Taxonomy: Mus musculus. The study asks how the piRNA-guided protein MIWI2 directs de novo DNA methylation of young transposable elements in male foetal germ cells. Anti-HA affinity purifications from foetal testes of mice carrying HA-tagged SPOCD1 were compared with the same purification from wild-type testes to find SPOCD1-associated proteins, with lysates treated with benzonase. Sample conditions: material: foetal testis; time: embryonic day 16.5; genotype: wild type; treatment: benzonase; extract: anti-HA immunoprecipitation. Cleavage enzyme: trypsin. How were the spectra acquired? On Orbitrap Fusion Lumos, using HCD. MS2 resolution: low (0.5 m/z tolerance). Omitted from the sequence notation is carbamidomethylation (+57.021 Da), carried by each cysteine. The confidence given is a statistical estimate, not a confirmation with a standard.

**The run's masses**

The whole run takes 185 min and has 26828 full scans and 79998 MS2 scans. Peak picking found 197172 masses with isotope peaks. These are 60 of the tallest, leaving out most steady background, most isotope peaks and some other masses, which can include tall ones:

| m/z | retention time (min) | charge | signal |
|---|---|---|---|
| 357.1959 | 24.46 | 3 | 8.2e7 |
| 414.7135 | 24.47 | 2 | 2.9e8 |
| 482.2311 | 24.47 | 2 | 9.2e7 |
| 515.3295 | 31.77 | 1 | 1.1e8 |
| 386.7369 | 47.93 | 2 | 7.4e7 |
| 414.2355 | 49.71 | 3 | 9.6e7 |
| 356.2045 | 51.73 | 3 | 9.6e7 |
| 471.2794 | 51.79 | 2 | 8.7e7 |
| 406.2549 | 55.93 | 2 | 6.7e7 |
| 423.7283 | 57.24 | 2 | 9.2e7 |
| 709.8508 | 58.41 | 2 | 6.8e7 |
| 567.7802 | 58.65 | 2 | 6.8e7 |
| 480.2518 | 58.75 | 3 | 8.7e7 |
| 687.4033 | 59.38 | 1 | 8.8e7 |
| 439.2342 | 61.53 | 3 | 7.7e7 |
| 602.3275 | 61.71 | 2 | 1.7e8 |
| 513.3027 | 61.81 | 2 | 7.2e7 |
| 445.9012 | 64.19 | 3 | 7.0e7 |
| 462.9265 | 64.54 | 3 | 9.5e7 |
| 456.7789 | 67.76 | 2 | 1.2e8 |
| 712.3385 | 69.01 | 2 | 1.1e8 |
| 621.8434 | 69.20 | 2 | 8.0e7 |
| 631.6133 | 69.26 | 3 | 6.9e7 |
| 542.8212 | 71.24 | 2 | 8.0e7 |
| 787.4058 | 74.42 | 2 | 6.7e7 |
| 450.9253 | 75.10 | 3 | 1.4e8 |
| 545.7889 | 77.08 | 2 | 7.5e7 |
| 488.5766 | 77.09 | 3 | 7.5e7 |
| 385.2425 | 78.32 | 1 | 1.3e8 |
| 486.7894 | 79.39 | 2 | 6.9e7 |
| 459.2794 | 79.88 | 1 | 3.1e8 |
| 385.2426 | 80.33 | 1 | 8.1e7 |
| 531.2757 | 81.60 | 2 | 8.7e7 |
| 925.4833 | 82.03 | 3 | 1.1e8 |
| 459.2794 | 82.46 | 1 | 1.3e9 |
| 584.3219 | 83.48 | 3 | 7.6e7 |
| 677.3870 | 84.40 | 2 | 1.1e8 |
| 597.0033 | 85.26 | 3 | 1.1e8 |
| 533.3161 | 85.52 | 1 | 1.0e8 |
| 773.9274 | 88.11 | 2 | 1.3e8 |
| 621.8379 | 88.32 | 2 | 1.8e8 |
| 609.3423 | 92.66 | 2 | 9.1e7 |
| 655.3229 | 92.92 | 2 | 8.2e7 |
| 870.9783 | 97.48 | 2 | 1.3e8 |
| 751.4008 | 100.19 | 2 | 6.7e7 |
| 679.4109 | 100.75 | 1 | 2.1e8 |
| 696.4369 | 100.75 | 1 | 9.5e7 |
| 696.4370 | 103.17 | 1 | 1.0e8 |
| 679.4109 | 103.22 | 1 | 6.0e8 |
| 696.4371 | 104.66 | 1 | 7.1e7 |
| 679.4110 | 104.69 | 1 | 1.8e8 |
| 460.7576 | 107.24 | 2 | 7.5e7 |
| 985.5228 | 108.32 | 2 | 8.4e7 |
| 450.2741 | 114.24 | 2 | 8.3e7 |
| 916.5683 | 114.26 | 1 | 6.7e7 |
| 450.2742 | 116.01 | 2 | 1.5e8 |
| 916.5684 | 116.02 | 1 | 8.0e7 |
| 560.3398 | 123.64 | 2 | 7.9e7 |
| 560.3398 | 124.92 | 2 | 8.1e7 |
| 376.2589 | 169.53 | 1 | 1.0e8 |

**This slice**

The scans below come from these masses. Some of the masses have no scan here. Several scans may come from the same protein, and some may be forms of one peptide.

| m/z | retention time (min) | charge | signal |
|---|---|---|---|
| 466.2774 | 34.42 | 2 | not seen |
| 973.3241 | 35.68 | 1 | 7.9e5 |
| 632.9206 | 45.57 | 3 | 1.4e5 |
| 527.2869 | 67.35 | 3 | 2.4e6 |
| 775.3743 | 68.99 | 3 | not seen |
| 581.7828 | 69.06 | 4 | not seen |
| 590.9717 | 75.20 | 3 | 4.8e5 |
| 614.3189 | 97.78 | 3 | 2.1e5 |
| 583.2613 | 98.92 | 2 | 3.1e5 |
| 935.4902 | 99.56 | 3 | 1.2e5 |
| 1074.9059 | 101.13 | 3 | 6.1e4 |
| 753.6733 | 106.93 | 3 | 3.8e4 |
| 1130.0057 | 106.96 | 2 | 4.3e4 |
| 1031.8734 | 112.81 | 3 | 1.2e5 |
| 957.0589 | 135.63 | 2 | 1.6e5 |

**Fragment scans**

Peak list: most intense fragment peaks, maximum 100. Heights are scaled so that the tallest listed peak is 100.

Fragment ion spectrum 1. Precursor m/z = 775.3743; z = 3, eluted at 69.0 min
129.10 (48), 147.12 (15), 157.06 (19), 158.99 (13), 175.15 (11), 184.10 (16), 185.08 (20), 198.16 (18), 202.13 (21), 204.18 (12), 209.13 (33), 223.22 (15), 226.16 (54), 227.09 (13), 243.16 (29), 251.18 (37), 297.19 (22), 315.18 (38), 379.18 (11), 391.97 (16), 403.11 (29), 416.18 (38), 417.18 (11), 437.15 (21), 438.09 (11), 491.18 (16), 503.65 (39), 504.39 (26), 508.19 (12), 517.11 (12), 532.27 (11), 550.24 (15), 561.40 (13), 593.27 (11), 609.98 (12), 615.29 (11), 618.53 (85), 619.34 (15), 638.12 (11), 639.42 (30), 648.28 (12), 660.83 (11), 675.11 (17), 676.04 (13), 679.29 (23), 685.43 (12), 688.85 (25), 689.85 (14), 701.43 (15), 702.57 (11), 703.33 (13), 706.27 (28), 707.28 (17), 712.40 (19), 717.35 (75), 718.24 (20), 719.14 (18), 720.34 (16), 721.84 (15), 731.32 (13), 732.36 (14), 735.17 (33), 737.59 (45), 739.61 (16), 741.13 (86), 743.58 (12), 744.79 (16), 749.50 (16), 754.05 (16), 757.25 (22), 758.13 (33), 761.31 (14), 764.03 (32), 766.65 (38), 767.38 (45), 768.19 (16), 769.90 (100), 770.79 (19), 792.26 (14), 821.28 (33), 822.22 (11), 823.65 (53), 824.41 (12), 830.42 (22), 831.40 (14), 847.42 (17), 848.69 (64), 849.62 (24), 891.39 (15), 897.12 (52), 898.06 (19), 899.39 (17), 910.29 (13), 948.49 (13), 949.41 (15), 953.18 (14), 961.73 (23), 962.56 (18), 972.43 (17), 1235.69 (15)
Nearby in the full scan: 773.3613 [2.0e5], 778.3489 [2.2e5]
Interpretation: NKCEFLVGVGVDGKDNTVGCR 99%
Source protein: tRNA (uracil-5-)-methyltransferase homolog A (Trmt2a, Q8BNV1)
Assigned peaks:
| m/z | ion |
|---|---|
| 157.06 | y1-H2O |
| 175.15 | y1 |
| 202.13 | b3++ |
| 243.16 | b2 |
| 391.97 | y3 |
| 403.11 | b3 |
| 491.18 | y4 |
| 503.65 | y9++ |
| 532.27 | b4 |
| 561.40 | y10++ |
| 639.42 | y12++ |
| 679.29 | b5 |
| 706.27 | y6 |
| 717.35 | y14++ |
| 737.59 | y20+++ |
| 766.65 | y15++ |
| 792.26 | b6 |
| 821.28 | y7 |
| 822.22 | y7 isotope |
| 823.65 | y16++ |
| 891.39 | b7 |
| 897.12 | y17++ |
| 948.49 | b8 |
| 949.41 | y8 |
| 961.73 | y18++ |

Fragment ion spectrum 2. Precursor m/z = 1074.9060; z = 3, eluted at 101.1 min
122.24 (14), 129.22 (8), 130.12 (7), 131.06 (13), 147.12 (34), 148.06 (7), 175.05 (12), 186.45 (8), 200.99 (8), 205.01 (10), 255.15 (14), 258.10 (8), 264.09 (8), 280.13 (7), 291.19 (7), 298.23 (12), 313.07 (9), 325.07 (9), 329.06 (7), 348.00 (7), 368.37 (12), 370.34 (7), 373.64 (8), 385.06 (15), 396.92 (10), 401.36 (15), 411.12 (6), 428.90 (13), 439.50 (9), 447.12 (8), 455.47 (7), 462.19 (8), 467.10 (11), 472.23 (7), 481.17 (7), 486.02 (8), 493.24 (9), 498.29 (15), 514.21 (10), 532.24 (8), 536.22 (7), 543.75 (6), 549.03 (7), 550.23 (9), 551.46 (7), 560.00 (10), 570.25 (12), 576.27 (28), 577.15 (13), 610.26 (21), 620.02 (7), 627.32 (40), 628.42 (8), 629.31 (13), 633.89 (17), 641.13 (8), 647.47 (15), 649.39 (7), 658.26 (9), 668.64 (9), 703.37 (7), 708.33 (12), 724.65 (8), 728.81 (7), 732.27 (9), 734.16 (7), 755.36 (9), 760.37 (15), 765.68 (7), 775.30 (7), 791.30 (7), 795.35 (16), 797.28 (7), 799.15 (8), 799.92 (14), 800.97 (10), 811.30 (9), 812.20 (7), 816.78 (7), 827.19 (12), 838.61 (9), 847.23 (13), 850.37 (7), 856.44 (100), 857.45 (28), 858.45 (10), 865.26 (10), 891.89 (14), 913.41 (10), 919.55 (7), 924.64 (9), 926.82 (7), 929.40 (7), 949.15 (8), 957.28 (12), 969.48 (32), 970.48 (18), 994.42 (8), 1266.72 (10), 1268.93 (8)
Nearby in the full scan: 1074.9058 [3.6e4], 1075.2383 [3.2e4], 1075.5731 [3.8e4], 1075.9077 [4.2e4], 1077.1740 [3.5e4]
Interpretation: KEQGALPAQAVSLSGSQESSPTVLPTQELLR picked at isotope +1 99%
Source protein: mRNA-decapping enzyme 1B (Dcp1b, Q3U564)
Assigned peaks:
| m/z | ion |
|---|---|
| 175.05 | y1 |
| 258.10 | b2 |
| 401.36 | y3 |
| 428.90 | y7++ |
| 462.19 | b9++ |
| 514.21 | b5 |
| 610.26 | b6-NH3 |
| 627.32 | b6 |
| 628.42 | b6 isotope |
| 633.89 | y11++ |
| 647.47 | b13++ |
| 658.26 | y5 |
| 795.35 | b8 |
| 827.19 | b17++ |
| 856.44 | y7 |
| 857.45 | y7 isotope |
| 891.89 | b18++ |
| 969.48 | y8 |
| 970.48 | y8 isotope |
| 994.42 | b10 |
| 1266.72 | y11 |

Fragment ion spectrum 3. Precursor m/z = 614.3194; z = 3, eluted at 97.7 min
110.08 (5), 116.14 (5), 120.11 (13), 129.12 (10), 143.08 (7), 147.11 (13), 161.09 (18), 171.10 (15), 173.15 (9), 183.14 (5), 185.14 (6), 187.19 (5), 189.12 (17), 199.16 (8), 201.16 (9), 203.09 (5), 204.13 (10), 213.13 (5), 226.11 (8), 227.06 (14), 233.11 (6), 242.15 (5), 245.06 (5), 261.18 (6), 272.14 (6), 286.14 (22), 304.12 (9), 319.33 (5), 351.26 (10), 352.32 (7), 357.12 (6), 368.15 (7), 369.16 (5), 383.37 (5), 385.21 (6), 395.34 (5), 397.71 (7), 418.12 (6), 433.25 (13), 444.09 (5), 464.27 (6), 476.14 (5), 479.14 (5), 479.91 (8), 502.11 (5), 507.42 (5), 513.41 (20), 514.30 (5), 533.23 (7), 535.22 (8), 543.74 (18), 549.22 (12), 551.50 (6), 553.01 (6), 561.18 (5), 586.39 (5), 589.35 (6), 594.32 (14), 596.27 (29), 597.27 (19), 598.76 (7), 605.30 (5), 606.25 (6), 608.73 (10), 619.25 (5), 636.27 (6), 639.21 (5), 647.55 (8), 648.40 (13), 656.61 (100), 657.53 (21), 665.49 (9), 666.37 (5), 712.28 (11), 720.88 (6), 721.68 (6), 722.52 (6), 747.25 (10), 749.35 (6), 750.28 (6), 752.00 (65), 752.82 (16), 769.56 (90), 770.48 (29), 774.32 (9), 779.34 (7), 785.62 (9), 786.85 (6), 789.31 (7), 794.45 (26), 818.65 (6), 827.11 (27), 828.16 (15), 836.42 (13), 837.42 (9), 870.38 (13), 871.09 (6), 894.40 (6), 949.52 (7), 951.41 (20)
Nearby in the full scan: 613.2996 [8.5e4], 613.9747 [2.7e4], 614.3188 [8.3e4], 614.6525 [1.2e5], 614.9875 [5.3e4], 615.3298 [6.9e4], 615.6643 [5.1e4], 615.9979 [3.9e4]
Interpretation: TSDPEPQHLSLTALFGK 99%
Source protein: mRNA-decapping enzyme 1B (Dcp1b, Q3U564)
Assigned peaks:
| m/z | ion |
|---|---|
| 110.08 | imm H |
| 120.11 | imm F |
| 129.12 | y1-H2O |
| 147.11 | y1 |
| 161.09 | a2 |
| 171.10 | b2-H2O |
| 189.12 | b2 |
| 204.13 | y2 |
| 286.14 | b3-H2O |
| 304.12 | b3 |
| 351.26 | y3 |
| 464.27 | y4 |
| 543.74 | y10++ |
| 594.32 | b11-H2O++ |
| 636.27 | y6 |
| 656.61 | y12++ |
| 720.88 | y13++ |
| 749.35 | y7 |
| 769.56 | y14++ |
| 827.11 | y15++ |
| 836.42 | y8 |
| 870.38 | y16++ |
| 949.52 | y9 |

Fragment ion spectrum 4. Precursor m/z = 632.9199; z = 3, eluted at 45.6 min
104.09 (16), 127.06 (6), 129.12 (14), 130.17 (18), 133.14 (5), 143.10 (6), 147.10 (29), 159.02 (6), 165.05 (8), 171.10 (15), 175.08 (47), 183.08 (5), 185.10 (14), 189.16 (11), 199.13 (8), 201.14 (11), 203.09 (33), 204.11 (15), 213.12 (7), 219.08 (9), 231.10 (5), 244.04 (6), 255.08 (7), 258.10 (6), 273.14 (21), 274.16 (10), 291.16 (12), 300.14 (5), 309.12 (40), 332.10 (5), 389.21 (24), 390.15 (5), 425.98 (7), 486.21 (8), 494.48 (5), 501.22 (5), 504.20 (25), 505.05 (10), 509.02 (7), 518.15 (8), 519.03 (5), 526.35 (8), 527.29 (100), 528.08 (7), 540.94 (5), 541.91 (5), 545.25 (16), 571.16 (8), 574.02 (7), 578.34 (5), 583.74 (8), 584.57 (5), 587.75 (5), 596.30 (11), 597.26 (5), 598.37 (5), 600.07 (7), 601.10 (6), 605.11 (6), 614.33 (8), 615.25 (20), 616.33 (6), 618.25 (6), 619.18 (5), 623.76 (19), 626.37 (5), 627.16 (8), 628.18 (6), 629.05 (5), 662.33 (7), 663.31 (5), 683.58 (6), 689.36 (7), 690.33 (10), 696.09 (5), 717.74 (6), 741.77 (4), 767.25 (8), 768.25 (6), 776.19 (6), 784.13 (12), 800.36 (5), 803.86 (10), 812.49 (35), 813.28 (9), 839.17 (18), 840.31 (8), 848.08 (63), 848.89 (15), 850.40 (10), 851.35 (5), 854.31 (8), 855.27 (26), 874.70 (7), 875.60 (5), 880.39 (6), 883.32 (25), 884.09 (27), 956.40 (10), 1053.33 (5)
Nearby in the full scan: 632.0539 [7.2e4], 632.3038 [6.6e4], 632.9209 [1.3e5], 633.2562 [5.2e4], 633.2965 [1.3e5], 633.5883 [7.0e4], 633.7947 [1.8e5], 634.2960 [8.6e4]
Interpretation: MAAGNENEDDCWN(deam)GKGK 98%
Source protein: Glypican-4 (Gpc4, P51655)
Assigned peaks:
| m/z | ion |
|---|---|
| 104.09 | imm M |
| 129.12 | y1-H2O |
| 147.10 | y1 |
| 159.02 | imm W |
| 175.08 | a2 |
| 185.10 | b2-H2O |
| 203.09 | b2 |
| 204.11 | y2 |
| 389.21 | y4 |
| 390.15 | y4 isotope |
| 486.21 | y5-H2O |
| 504.20 | y5 |
| 505.05 | y5 isotope |
| 662.33 | y11++ |
| 690.33 | y6 |
| 784.13 | y13++ |
| 812.49 | y14++ |
| 848.08 | y15++ |
| 850.40 | y7 |
| 851.35 | y7 isotope |
| 883.32 | y16++ |

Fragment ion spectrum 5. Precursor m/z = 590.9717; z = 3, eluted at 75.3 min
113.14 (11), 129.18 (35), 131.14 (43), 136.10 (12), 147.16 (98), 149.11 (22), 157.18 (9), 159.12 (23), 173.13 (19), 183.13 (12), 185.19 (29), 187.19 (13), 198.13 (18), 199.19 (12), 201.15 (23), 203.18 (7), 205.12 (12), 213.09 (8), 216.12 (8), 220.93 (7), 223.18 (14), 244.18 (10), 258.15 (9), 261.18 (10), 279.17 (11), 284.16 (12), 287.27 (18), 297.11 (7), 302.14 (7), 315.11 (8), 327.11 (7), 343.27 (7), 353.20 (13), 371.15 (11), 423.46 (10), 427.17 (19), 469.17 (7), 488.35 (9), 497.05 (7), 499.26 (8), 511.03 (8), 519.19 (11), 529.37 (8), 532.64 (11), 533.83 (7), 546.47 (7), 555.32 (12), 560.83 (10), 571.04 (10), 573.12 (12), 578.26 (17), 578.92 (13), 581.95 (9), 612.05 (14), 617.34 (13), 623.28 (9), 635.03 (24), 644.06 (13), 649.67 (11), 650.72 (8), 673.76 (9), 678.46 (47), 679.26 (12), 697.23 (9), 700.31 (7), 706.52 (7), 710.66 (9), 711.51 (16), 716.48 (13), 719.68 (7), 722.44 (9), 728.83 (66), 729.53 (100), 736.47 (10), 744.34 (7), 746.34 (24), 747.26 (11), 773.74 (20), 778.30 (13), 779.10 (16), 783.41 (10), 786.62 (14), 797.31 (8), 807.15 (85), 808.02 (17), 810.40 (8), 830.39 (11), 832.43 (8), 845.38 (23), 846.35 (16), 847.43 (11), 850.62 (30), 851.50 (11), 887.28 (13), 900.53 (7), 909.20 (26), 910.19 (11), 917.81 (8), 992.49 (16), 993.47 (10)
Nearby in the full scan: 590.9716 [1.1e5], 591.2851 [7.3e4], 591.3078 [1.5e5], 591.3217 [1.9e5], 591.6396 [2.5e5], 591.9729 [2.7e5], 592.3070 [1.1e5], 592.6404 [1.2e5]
Interpretation: ASGVTSLYFVEEGQRK 99%
Source protein: tRNA (uracil-5-)-methyltransferase homolog A (Trmt2a, Q8BNV1)
Assigned peaks:
| m/z | ion |
|---|---|
| 129.18 | y1-H2O |
| 131.14 | a2 |
| 136.10 | imm Y |
| 147.16 | y1 |
| 159.12 | b2 |
| 198.13 | b3-H2O |
| 216.12 | b3 |
| 297.11 | b4-H2O |
| 315.11 | b4 |
| 488.35 | y4 |
| 497.05 | y8++ |
| 578.26 | y9++ or b11++ |
| 617.34 | y5 |
| 635.03 | y10++ |
| 678.46 | y11++ |
| 728.83 | y12++ |
| 746.34 | y6 |
| 747.26 | y6 isotope |
| 807.15 | y14++ |
| 845.38 | y7 |
| 846.35 | y7 isotope |
| 850.62 | y15++ |
| 992.49 | y8 |
| 993.47 | y8 isotope |

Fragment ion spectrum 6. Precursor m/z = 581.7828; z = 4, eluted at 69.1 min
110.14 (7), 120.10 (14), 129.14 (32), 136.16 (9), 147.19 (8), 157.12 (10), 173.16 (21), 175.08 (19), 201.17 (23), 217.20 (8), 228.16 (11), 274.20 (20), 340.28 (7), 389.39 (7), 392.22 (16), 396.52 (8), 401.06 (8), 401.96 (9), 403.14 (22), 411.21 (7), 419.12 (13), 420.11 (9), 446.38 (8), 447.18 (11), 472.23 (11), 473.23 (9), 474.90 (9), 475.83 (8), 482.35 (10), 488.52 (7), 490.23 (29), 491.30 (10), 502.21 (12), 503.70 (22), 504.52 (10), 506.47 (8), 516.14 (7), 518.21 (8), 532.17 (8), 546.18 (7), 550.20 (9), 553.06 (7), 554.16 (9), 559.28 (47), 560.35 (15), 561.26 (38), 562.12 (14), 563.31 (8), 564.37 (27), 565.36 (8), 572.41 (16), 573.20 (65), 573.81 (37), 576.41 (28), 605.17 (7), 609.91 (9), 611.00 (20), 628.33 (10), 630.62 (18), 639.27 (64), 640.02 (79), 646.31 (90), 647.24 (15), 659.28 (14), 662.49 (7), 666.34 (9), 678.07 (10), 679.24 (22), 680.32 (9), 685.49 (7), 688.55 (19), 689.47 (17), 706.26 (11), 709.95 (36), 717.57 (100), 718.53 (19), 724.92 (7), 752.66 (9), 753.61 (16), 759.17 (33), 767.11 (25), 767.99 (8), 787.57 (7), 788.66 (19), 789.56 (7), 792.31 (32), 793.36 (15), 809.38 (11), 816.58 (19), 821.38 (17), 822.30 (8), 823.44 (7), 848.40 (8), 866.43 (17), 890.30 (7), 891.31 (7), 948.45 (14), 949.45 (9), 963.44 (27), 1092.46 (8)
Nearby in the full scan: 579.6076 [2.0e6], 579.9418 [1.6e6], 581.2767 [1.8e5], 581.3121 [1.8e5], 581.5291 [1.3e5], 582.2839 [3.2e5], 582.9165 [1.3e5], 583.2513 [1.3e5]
Same neutral mass as scan 1, in a different charge state and at about the same time. Shared peaks include scan 1's b8, y1, y3, y6, y7, y10++, y12++ and y15++.
Interpretation: NKCEFLVGVGVDGKDNTVGCR 99%
Source protein: tRNA (uracil-5-)-methyltransferase homolog A (Trmt2a, Q8BNV1)
Assigned peaks:
| m/z | ion |
|---|---|
| 120.10 | imm F |
| 157.12 | y1-H2O |
| 175.08 | y1 |
| 340.28 | b5++ |
| 392.22 | y3 |
| 403.14 | b3 |
| 411.21 | y7++ |
| 446.38 | b7++ |
| 474.90 | b8++ |
| 532.17 | b4 |
| 561.26 | y10++ |
| 611.00 | y11++ |
| 639.27 | y12++ |
| 679.24 | b5 |
| 680.32 | b5 isotope |
| 706.26 | y6 |
| 717.57 | y14++ or b20+++ |
| 752.66 | b14++ |
| 767.11 | y15++ |
| 792.31 | b6 |
| 793.36 | b6 isotope |
| 821.38 | y7 |
| 822.30 | y7 isotope |
| 891.31 | b7 |
| 948.45 | b8 |

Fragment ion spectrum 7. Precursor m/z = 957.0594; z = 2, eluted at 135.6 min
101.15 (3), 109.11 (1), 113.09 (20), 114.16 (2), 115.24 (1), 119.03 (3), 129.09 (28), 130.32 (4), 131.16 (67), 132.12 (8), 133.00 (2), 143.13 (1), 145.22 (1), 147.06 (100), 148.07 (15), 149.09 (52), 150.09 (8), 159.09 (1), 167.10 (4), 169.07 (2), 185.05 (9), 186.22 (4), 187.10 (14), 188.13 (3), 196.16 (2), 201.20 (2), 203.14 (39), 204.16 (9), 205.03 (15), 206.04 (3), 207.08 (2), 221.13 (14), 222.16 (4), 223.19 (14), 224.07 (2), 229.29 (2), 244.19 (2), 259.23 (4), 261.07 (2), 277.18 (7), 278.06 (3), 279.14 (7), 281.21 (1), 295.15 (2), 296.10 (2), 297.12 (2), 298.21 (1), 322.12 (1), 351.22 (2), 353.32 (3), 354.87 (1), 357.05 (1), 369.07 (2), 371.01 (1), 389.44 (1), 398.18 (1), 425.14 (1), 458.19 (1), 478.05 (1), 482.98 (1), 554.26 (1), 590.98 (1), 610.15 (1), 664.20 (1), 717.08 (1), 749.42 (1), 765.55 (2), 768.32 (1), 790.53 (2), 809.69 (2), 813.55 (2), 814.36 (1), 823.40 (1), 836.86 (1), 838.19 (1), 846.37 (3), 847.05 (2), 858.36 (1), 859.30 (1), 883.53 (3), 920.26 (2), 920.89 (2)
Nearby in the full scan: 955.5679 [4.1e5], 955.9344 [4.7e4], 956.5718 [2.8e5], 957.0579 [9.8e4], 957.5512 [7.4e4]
Interpretation: unknown

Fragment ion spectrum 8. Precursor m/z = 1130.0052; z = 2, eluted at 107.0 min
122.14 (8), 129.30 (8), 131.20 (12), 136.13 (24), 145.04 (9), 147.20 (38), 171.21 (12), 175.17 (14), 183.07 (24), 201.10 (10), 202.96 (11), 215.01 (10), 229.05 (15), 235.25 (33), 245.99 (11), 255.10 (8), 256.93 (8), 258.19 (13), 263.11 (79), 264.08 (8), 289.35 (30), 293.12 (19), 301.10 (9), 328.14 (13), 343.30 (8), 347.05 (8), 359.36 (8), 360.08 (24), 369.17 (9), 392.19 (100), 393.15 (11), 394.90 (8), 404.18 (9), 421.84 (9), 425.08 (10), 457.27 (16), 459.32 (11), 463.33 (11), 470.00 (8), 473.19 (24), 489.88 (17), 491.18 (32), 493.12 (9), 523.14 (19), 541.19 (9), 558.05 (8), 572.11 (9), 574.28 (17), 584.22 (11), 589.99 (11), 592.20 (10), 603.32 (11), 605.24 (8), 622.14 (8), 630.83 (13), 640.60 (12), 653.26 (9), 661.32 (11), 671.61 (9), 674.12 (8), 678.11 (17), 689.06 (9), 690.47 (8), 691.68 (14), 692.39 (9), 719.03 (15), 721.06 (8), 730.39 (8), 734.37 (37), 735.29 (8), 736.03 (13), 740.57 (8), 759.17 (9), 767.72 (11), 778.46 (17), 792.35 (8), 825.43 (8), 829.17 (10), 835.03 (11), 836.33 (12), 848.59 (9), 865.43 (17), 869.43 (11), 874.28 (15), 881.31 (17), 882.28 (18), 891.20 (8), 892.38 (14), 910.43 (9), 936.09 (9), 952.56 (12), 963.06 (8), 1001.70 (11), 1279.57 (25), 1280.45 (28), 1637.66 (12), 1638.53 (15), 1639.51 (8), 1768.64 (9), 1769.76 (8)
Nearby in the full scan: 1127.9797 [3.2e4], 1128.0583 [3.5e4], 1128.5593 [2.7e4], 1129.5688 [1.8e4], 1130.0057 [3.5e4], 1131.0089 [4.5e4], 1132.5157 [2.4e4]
Interpretation: VYEVMNEDPETAFCTLANR 99%
Source protein: Ubiquitin carboxyl-terminal hydrolase 16 (Usp16, Q99LG0)
Assigned peaks:
| m/z | ion |
|---|---|
| 136.13 | imm Y |
| 175.17 | y1 |
| 235.25 | a2 |
| 263.11 | b2 |
| 360.08 | y3 |
| 392.19 | b3 |
| 393.15 | b3 isotope |
| 473.19 | b4-H2O or y4 |
| 491.18 | b4 |
| 574.28 | y5 |
| 622.14 | b5 |
| 734.37 | y6 |
| 735.29 | y6 isotope |
| 865.43 | b7 |
| 881.31 | y7 |
| 952.56 | y8 |
| 1279.57 | y11 |
| 1637.66 | y14 |
| 1638.53 | y14 isotope |
| 1768.64 | y15 or b15-H2O |

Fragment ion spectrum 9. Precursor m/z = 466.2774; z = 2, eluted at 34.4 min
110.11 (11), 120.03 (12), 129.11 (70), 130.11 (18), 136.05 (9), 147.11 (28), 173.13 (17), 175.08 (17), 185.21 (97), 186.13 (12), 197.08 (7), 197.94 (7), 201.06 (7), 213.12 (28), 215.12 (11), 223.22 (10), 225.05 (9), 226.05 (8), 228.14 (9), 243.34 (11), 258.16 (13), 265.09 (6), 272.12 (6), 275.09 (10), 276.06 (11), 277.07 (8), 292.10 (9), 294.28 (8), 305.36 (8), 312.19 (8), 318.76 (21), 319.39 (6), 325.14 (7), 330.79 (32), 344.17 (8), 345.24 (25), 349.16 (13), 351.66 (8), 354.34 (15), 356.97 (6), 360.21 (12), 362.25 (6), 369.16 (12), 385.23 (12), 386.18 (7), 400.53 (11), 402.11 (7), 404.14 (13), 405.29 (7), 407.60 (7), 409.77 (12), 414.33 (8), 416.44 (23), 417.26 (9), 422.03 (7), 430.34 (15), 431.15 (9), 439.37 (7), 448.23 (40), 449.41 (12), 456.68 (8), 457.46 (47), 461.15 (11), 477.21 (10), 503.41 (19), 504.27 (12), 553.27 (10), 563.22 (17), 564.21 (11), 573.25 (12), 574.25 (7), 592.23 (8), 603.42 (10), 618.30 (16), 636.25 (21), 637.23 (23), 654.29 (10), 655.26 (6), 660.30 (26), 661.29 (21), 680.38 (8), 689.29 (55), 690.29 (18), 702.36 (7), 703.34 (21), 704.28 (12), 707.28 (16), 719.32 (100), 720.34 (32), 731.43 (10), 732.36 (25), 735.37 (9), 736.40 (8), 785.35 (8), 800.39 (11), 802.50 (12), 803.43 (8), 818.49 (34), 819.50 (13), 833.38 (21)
Interpretation: LVTDVKEK 99%
Source protein: Glypican-4 (Gpc4, P51655)
Assigned peaks:
| m/z | ion |
|---|---|
| 129.11 | y1-H2O |
| 147.11 | y1 |
| 185.21 | a2 |
| 213.12 | b2 |
| 258.16 | y2-H2O |
| 276.06 | y2 |
| 360.21 | y6++ |
| 404.14 | y3 |
| 409.77 | y7++ |
| 457.46 | precursor-H2O++ |
| 503.41 | y4 |
| 618.30 | y5 |
| 702.36 | y6-NH3 |
| 719.32 | y6 |
| 720.34 | y6 isotope |
| 785.35 | b7 |
| 818.49 | y7 |
| 819.50 | y7 isotope |

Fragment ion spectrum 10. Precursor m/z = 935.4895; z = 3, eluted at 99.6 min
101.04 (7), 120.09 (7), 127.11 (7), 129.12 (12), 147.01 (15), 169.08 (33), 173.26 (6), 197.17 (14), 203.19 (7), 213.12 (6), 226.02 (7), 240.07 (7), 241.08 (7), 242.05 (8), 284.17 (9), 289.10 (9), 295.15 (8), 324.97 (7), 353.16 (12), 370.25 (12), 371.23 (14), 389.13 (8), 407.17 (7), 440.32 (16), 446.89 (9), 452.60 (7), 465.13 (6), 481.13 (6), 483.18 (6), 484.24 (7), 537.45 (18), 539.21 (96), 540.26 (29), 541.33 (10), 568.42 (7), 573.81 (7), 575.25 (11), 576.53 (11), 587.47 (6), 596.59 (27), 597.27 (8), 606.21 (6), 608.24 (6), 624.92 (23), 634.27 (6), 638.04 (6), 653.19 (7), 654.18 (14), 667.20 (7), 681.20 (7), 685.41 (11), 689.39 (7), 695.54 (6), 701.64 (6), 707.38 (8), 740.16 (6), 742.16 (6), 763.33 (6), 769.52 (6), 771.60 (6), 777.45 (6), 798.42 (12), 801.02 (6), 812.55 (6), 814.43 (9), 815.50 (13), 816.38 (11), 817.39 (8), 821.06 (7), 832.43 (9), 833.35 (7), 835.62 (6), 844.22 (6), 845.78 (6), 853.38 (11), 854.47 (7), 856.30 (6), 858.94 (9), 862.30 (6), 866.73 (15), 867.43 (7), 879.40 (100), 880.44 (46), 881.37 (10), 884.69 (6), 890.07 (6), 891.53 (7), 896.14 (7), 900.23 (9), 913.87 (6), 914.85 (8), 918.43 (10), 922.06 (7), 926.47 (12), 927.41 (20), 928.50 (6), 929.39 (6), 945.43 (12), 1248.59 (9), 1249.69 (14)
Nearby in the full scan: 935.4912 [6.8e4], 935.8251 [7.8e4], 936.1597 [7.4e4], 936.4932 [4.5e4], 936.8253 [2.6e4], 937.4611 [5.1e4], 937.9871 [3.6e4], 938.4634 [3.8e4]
Interpretation: EQKLDAFLQPVSSLGPSQPQDPAPVR 90%
Source protein: DNA mismatch repair protein Mlh1 (Mlh1, Q9JK91)
Assigned peaks:
| m/z | ion |
|---|---|
| 120.09 | imm F |
| 240.07 | b2-H2O |
| 353.16 | y3-H2O |
| 371.23 | y3 |
| 440.32 | y8++ |
| 537.45 | b9++ |
| 539.21 | y5 |
| 540.26 | y5 isotope |
| 596.59 | y11++ |
| 597.27 | b5-NH3 |
| 624.92 | y12++ |
| 654.18 | y6 |
| 685.41 | b6 |
| 798.42 | b15-H2O++ |
| 814.43 | b7-H2O |
| 832.43 | b7 |
| 866.73 | y17++ |
| 879.40 | y8 |
| 880.44 | y8 isotope |
| 927.41 | b8-H2O |
| 945.43 | b8 |
| 1248.59 | y12 |

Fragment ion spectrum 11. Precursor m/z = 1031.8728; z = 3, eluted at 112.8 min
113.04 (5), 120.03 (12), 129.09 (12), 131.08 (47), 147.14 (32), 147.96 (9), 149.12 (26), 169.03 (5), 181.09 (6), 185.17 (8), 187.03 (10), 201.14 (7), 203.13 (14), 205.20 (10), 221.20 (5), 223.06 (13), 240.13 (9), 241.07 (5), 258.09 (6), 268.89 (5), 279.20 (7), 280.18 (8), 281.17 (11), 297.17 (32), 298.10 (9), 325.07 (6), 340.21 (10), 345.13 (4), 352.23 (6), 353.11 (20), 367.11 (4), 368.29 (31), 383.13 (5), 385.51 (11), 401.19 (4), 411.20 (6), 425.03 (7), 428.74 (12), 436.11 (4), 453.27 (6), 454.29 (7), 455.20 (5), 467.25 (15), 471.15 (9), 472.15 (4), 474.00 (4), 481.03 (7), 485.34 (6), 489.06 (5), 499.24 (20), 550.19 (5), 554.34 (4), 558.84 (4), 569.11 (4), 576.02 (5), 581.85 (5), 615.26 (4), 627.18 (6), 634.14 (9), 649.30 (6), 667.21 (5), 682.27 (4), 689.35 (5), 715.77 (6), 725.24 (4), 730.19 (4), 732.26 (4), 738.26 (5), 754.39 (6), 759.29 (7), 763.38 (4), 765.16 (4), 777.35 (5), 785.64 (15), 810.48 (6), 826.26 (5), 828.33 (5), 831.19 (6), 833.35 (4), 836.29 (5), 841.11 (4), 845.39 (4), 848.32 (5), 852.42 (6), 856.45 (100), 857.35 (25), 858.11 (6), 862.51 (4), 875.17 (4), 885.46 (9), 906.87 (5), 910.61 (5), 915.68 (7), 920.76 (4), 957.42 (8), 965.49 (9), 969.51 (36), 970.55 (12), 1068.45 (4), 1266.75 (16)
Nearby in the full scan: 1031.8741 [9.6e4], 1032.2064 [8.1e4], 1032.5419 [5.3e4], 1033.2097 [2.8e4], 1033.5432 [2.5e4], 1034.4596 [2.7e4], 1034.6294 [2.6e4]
Interpretation: EQGALPAQAVSLSGSQESSPTVLPTQELLR 90%
Source protein: mRNA-decapping enzyme 1B (Dcp1b, Q3U564)
Assigned peaks:
| m/z | ion |
|---|---|
| 240.13 | b2-H2O |
| 258.09 | b2 |
| 297.17 | b3-H2O |
| 368.29 | b4-H2O |
| 401.19 | y3 |
| 428.74 | y7++ |
| 471.15 | a5 |
| 499.24 | b5 |
| 634.14 | y11++ |
| 649.30 | b7-H2O |
| 667.21 | b7 |
| 759.29 | y6 |
| 777.35 | b8-H2O |
| 785.64 | y14++ |
| 856.45 | y7 |
| 857.35 | y7 isotope |
| 965.49 | b10 |
| 969.51 | y8 |
| 970.55 | y8 isotope |
| 1266.75 | y11 |

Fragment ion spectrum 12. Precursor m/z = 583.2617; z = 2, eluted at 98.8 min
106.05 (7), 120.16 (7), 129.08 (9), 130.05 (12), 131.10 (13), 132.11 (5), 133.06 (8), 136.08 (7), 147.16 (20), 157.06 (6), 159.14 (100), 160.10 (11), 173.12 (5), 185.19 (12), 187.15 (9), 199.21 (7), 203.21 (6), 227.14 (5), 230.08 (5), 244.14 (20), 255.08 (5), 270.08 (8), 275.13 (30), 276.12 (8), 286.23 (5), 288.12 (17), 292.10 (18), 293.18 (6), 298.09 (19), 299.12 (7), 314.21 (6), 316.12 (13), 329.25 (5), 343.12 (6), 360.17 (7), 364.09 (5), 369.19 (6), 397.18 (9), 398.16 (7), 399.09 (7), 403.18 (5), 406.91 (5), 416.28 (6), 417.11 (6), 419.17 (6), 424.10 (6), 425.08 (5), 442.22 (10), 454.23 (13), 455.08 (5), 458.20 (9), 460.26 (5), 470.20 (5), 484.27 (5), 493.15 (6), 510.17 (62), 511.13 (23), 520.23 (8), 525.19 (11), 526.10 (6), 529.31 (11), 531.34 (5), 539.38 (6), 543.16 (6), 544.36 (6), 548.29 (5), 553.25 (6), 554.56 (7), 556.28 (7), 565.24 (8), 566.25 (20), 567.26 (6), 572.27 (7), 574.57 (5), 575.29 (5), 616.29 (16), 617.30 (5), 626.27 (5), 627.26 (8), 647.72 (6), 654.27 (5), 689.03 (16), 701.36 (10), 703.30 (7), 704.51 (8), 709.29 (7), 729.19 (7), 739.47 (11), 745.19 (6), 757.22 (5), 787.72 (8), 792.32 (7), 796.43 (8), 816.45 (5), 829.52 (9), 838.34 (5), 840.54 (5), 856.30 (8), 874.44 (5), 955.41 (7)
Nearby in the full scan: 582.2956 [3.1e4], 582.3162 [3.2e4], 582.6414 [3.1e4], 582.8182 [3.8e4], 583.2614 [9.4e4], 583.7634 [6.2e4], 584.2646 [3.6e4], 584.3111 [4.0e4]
Interpretation: not identified

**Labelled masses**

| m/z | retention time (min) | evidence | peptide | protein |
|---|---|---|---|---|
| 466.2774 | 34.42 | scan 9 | LVTDVKEK | Gpc4 |
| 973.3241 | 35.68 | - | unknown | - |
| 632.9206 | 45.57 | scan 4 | MAAGNENEDDCWN(deam)GKGK | Gpc4 |
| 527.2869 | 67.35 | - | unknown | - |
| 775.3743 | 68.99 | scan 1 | NKCEFLVGVGVDGKDNTVGCR | Trmt2a |
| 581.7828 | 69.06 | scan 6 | NKCEFLVGVGVDGKDNTVGCR | Trmt2a |
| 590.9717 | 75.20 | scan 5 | ASGVTSLYFVEEGQRK | Trmt2a |
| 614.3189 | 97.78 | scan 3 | TSDPEPQHLSLTALFGK | Dcp1b |
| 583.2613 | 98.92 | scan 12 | unknown | - |
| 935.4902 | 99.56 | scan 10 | EQKLDAFLQPVSSLGPSQPQDPAPVR | Mlh1 |
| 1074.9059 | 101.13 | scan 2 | KEQGALPAQAVSLSGSQESSPTVLPTQELLR picked at isotope +1 | Dcp1b |
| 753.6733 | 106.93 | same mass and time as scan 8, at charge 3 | VYEVMNEDPETAFCTLANR | Usp16 |
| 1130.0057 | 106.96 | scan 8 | VYEVMNEDPETAFCTLANR | Usp16 |
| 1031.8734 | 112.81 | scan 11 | EQGALPAQAVSLSGSQESSPTVLPTQELLR | Dcp1b |
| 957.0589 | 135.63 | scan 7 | unknown | - |

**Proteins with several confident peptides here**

- Scans 1, 5 and 6: 2 peptides of tRNA (uracil-5-)-methyltransferase homolog A (Trmt2a, Q8BNV1). These scans cover residues 231-251 and 350-365 of its 613 residues.
- Scans 2, 3 and 11: 3 peptides of mRNA-decapping enzyme 1B (Dcp1b, Q3U564). These scans cover residues 216-232 and 412-442 of its 578 residues.
- Scans 4 and 9: 2 peptides of Glypican-4 (Gpc4, P51655). These scans cover residues 385-392 and 413-429 of its 557 residues.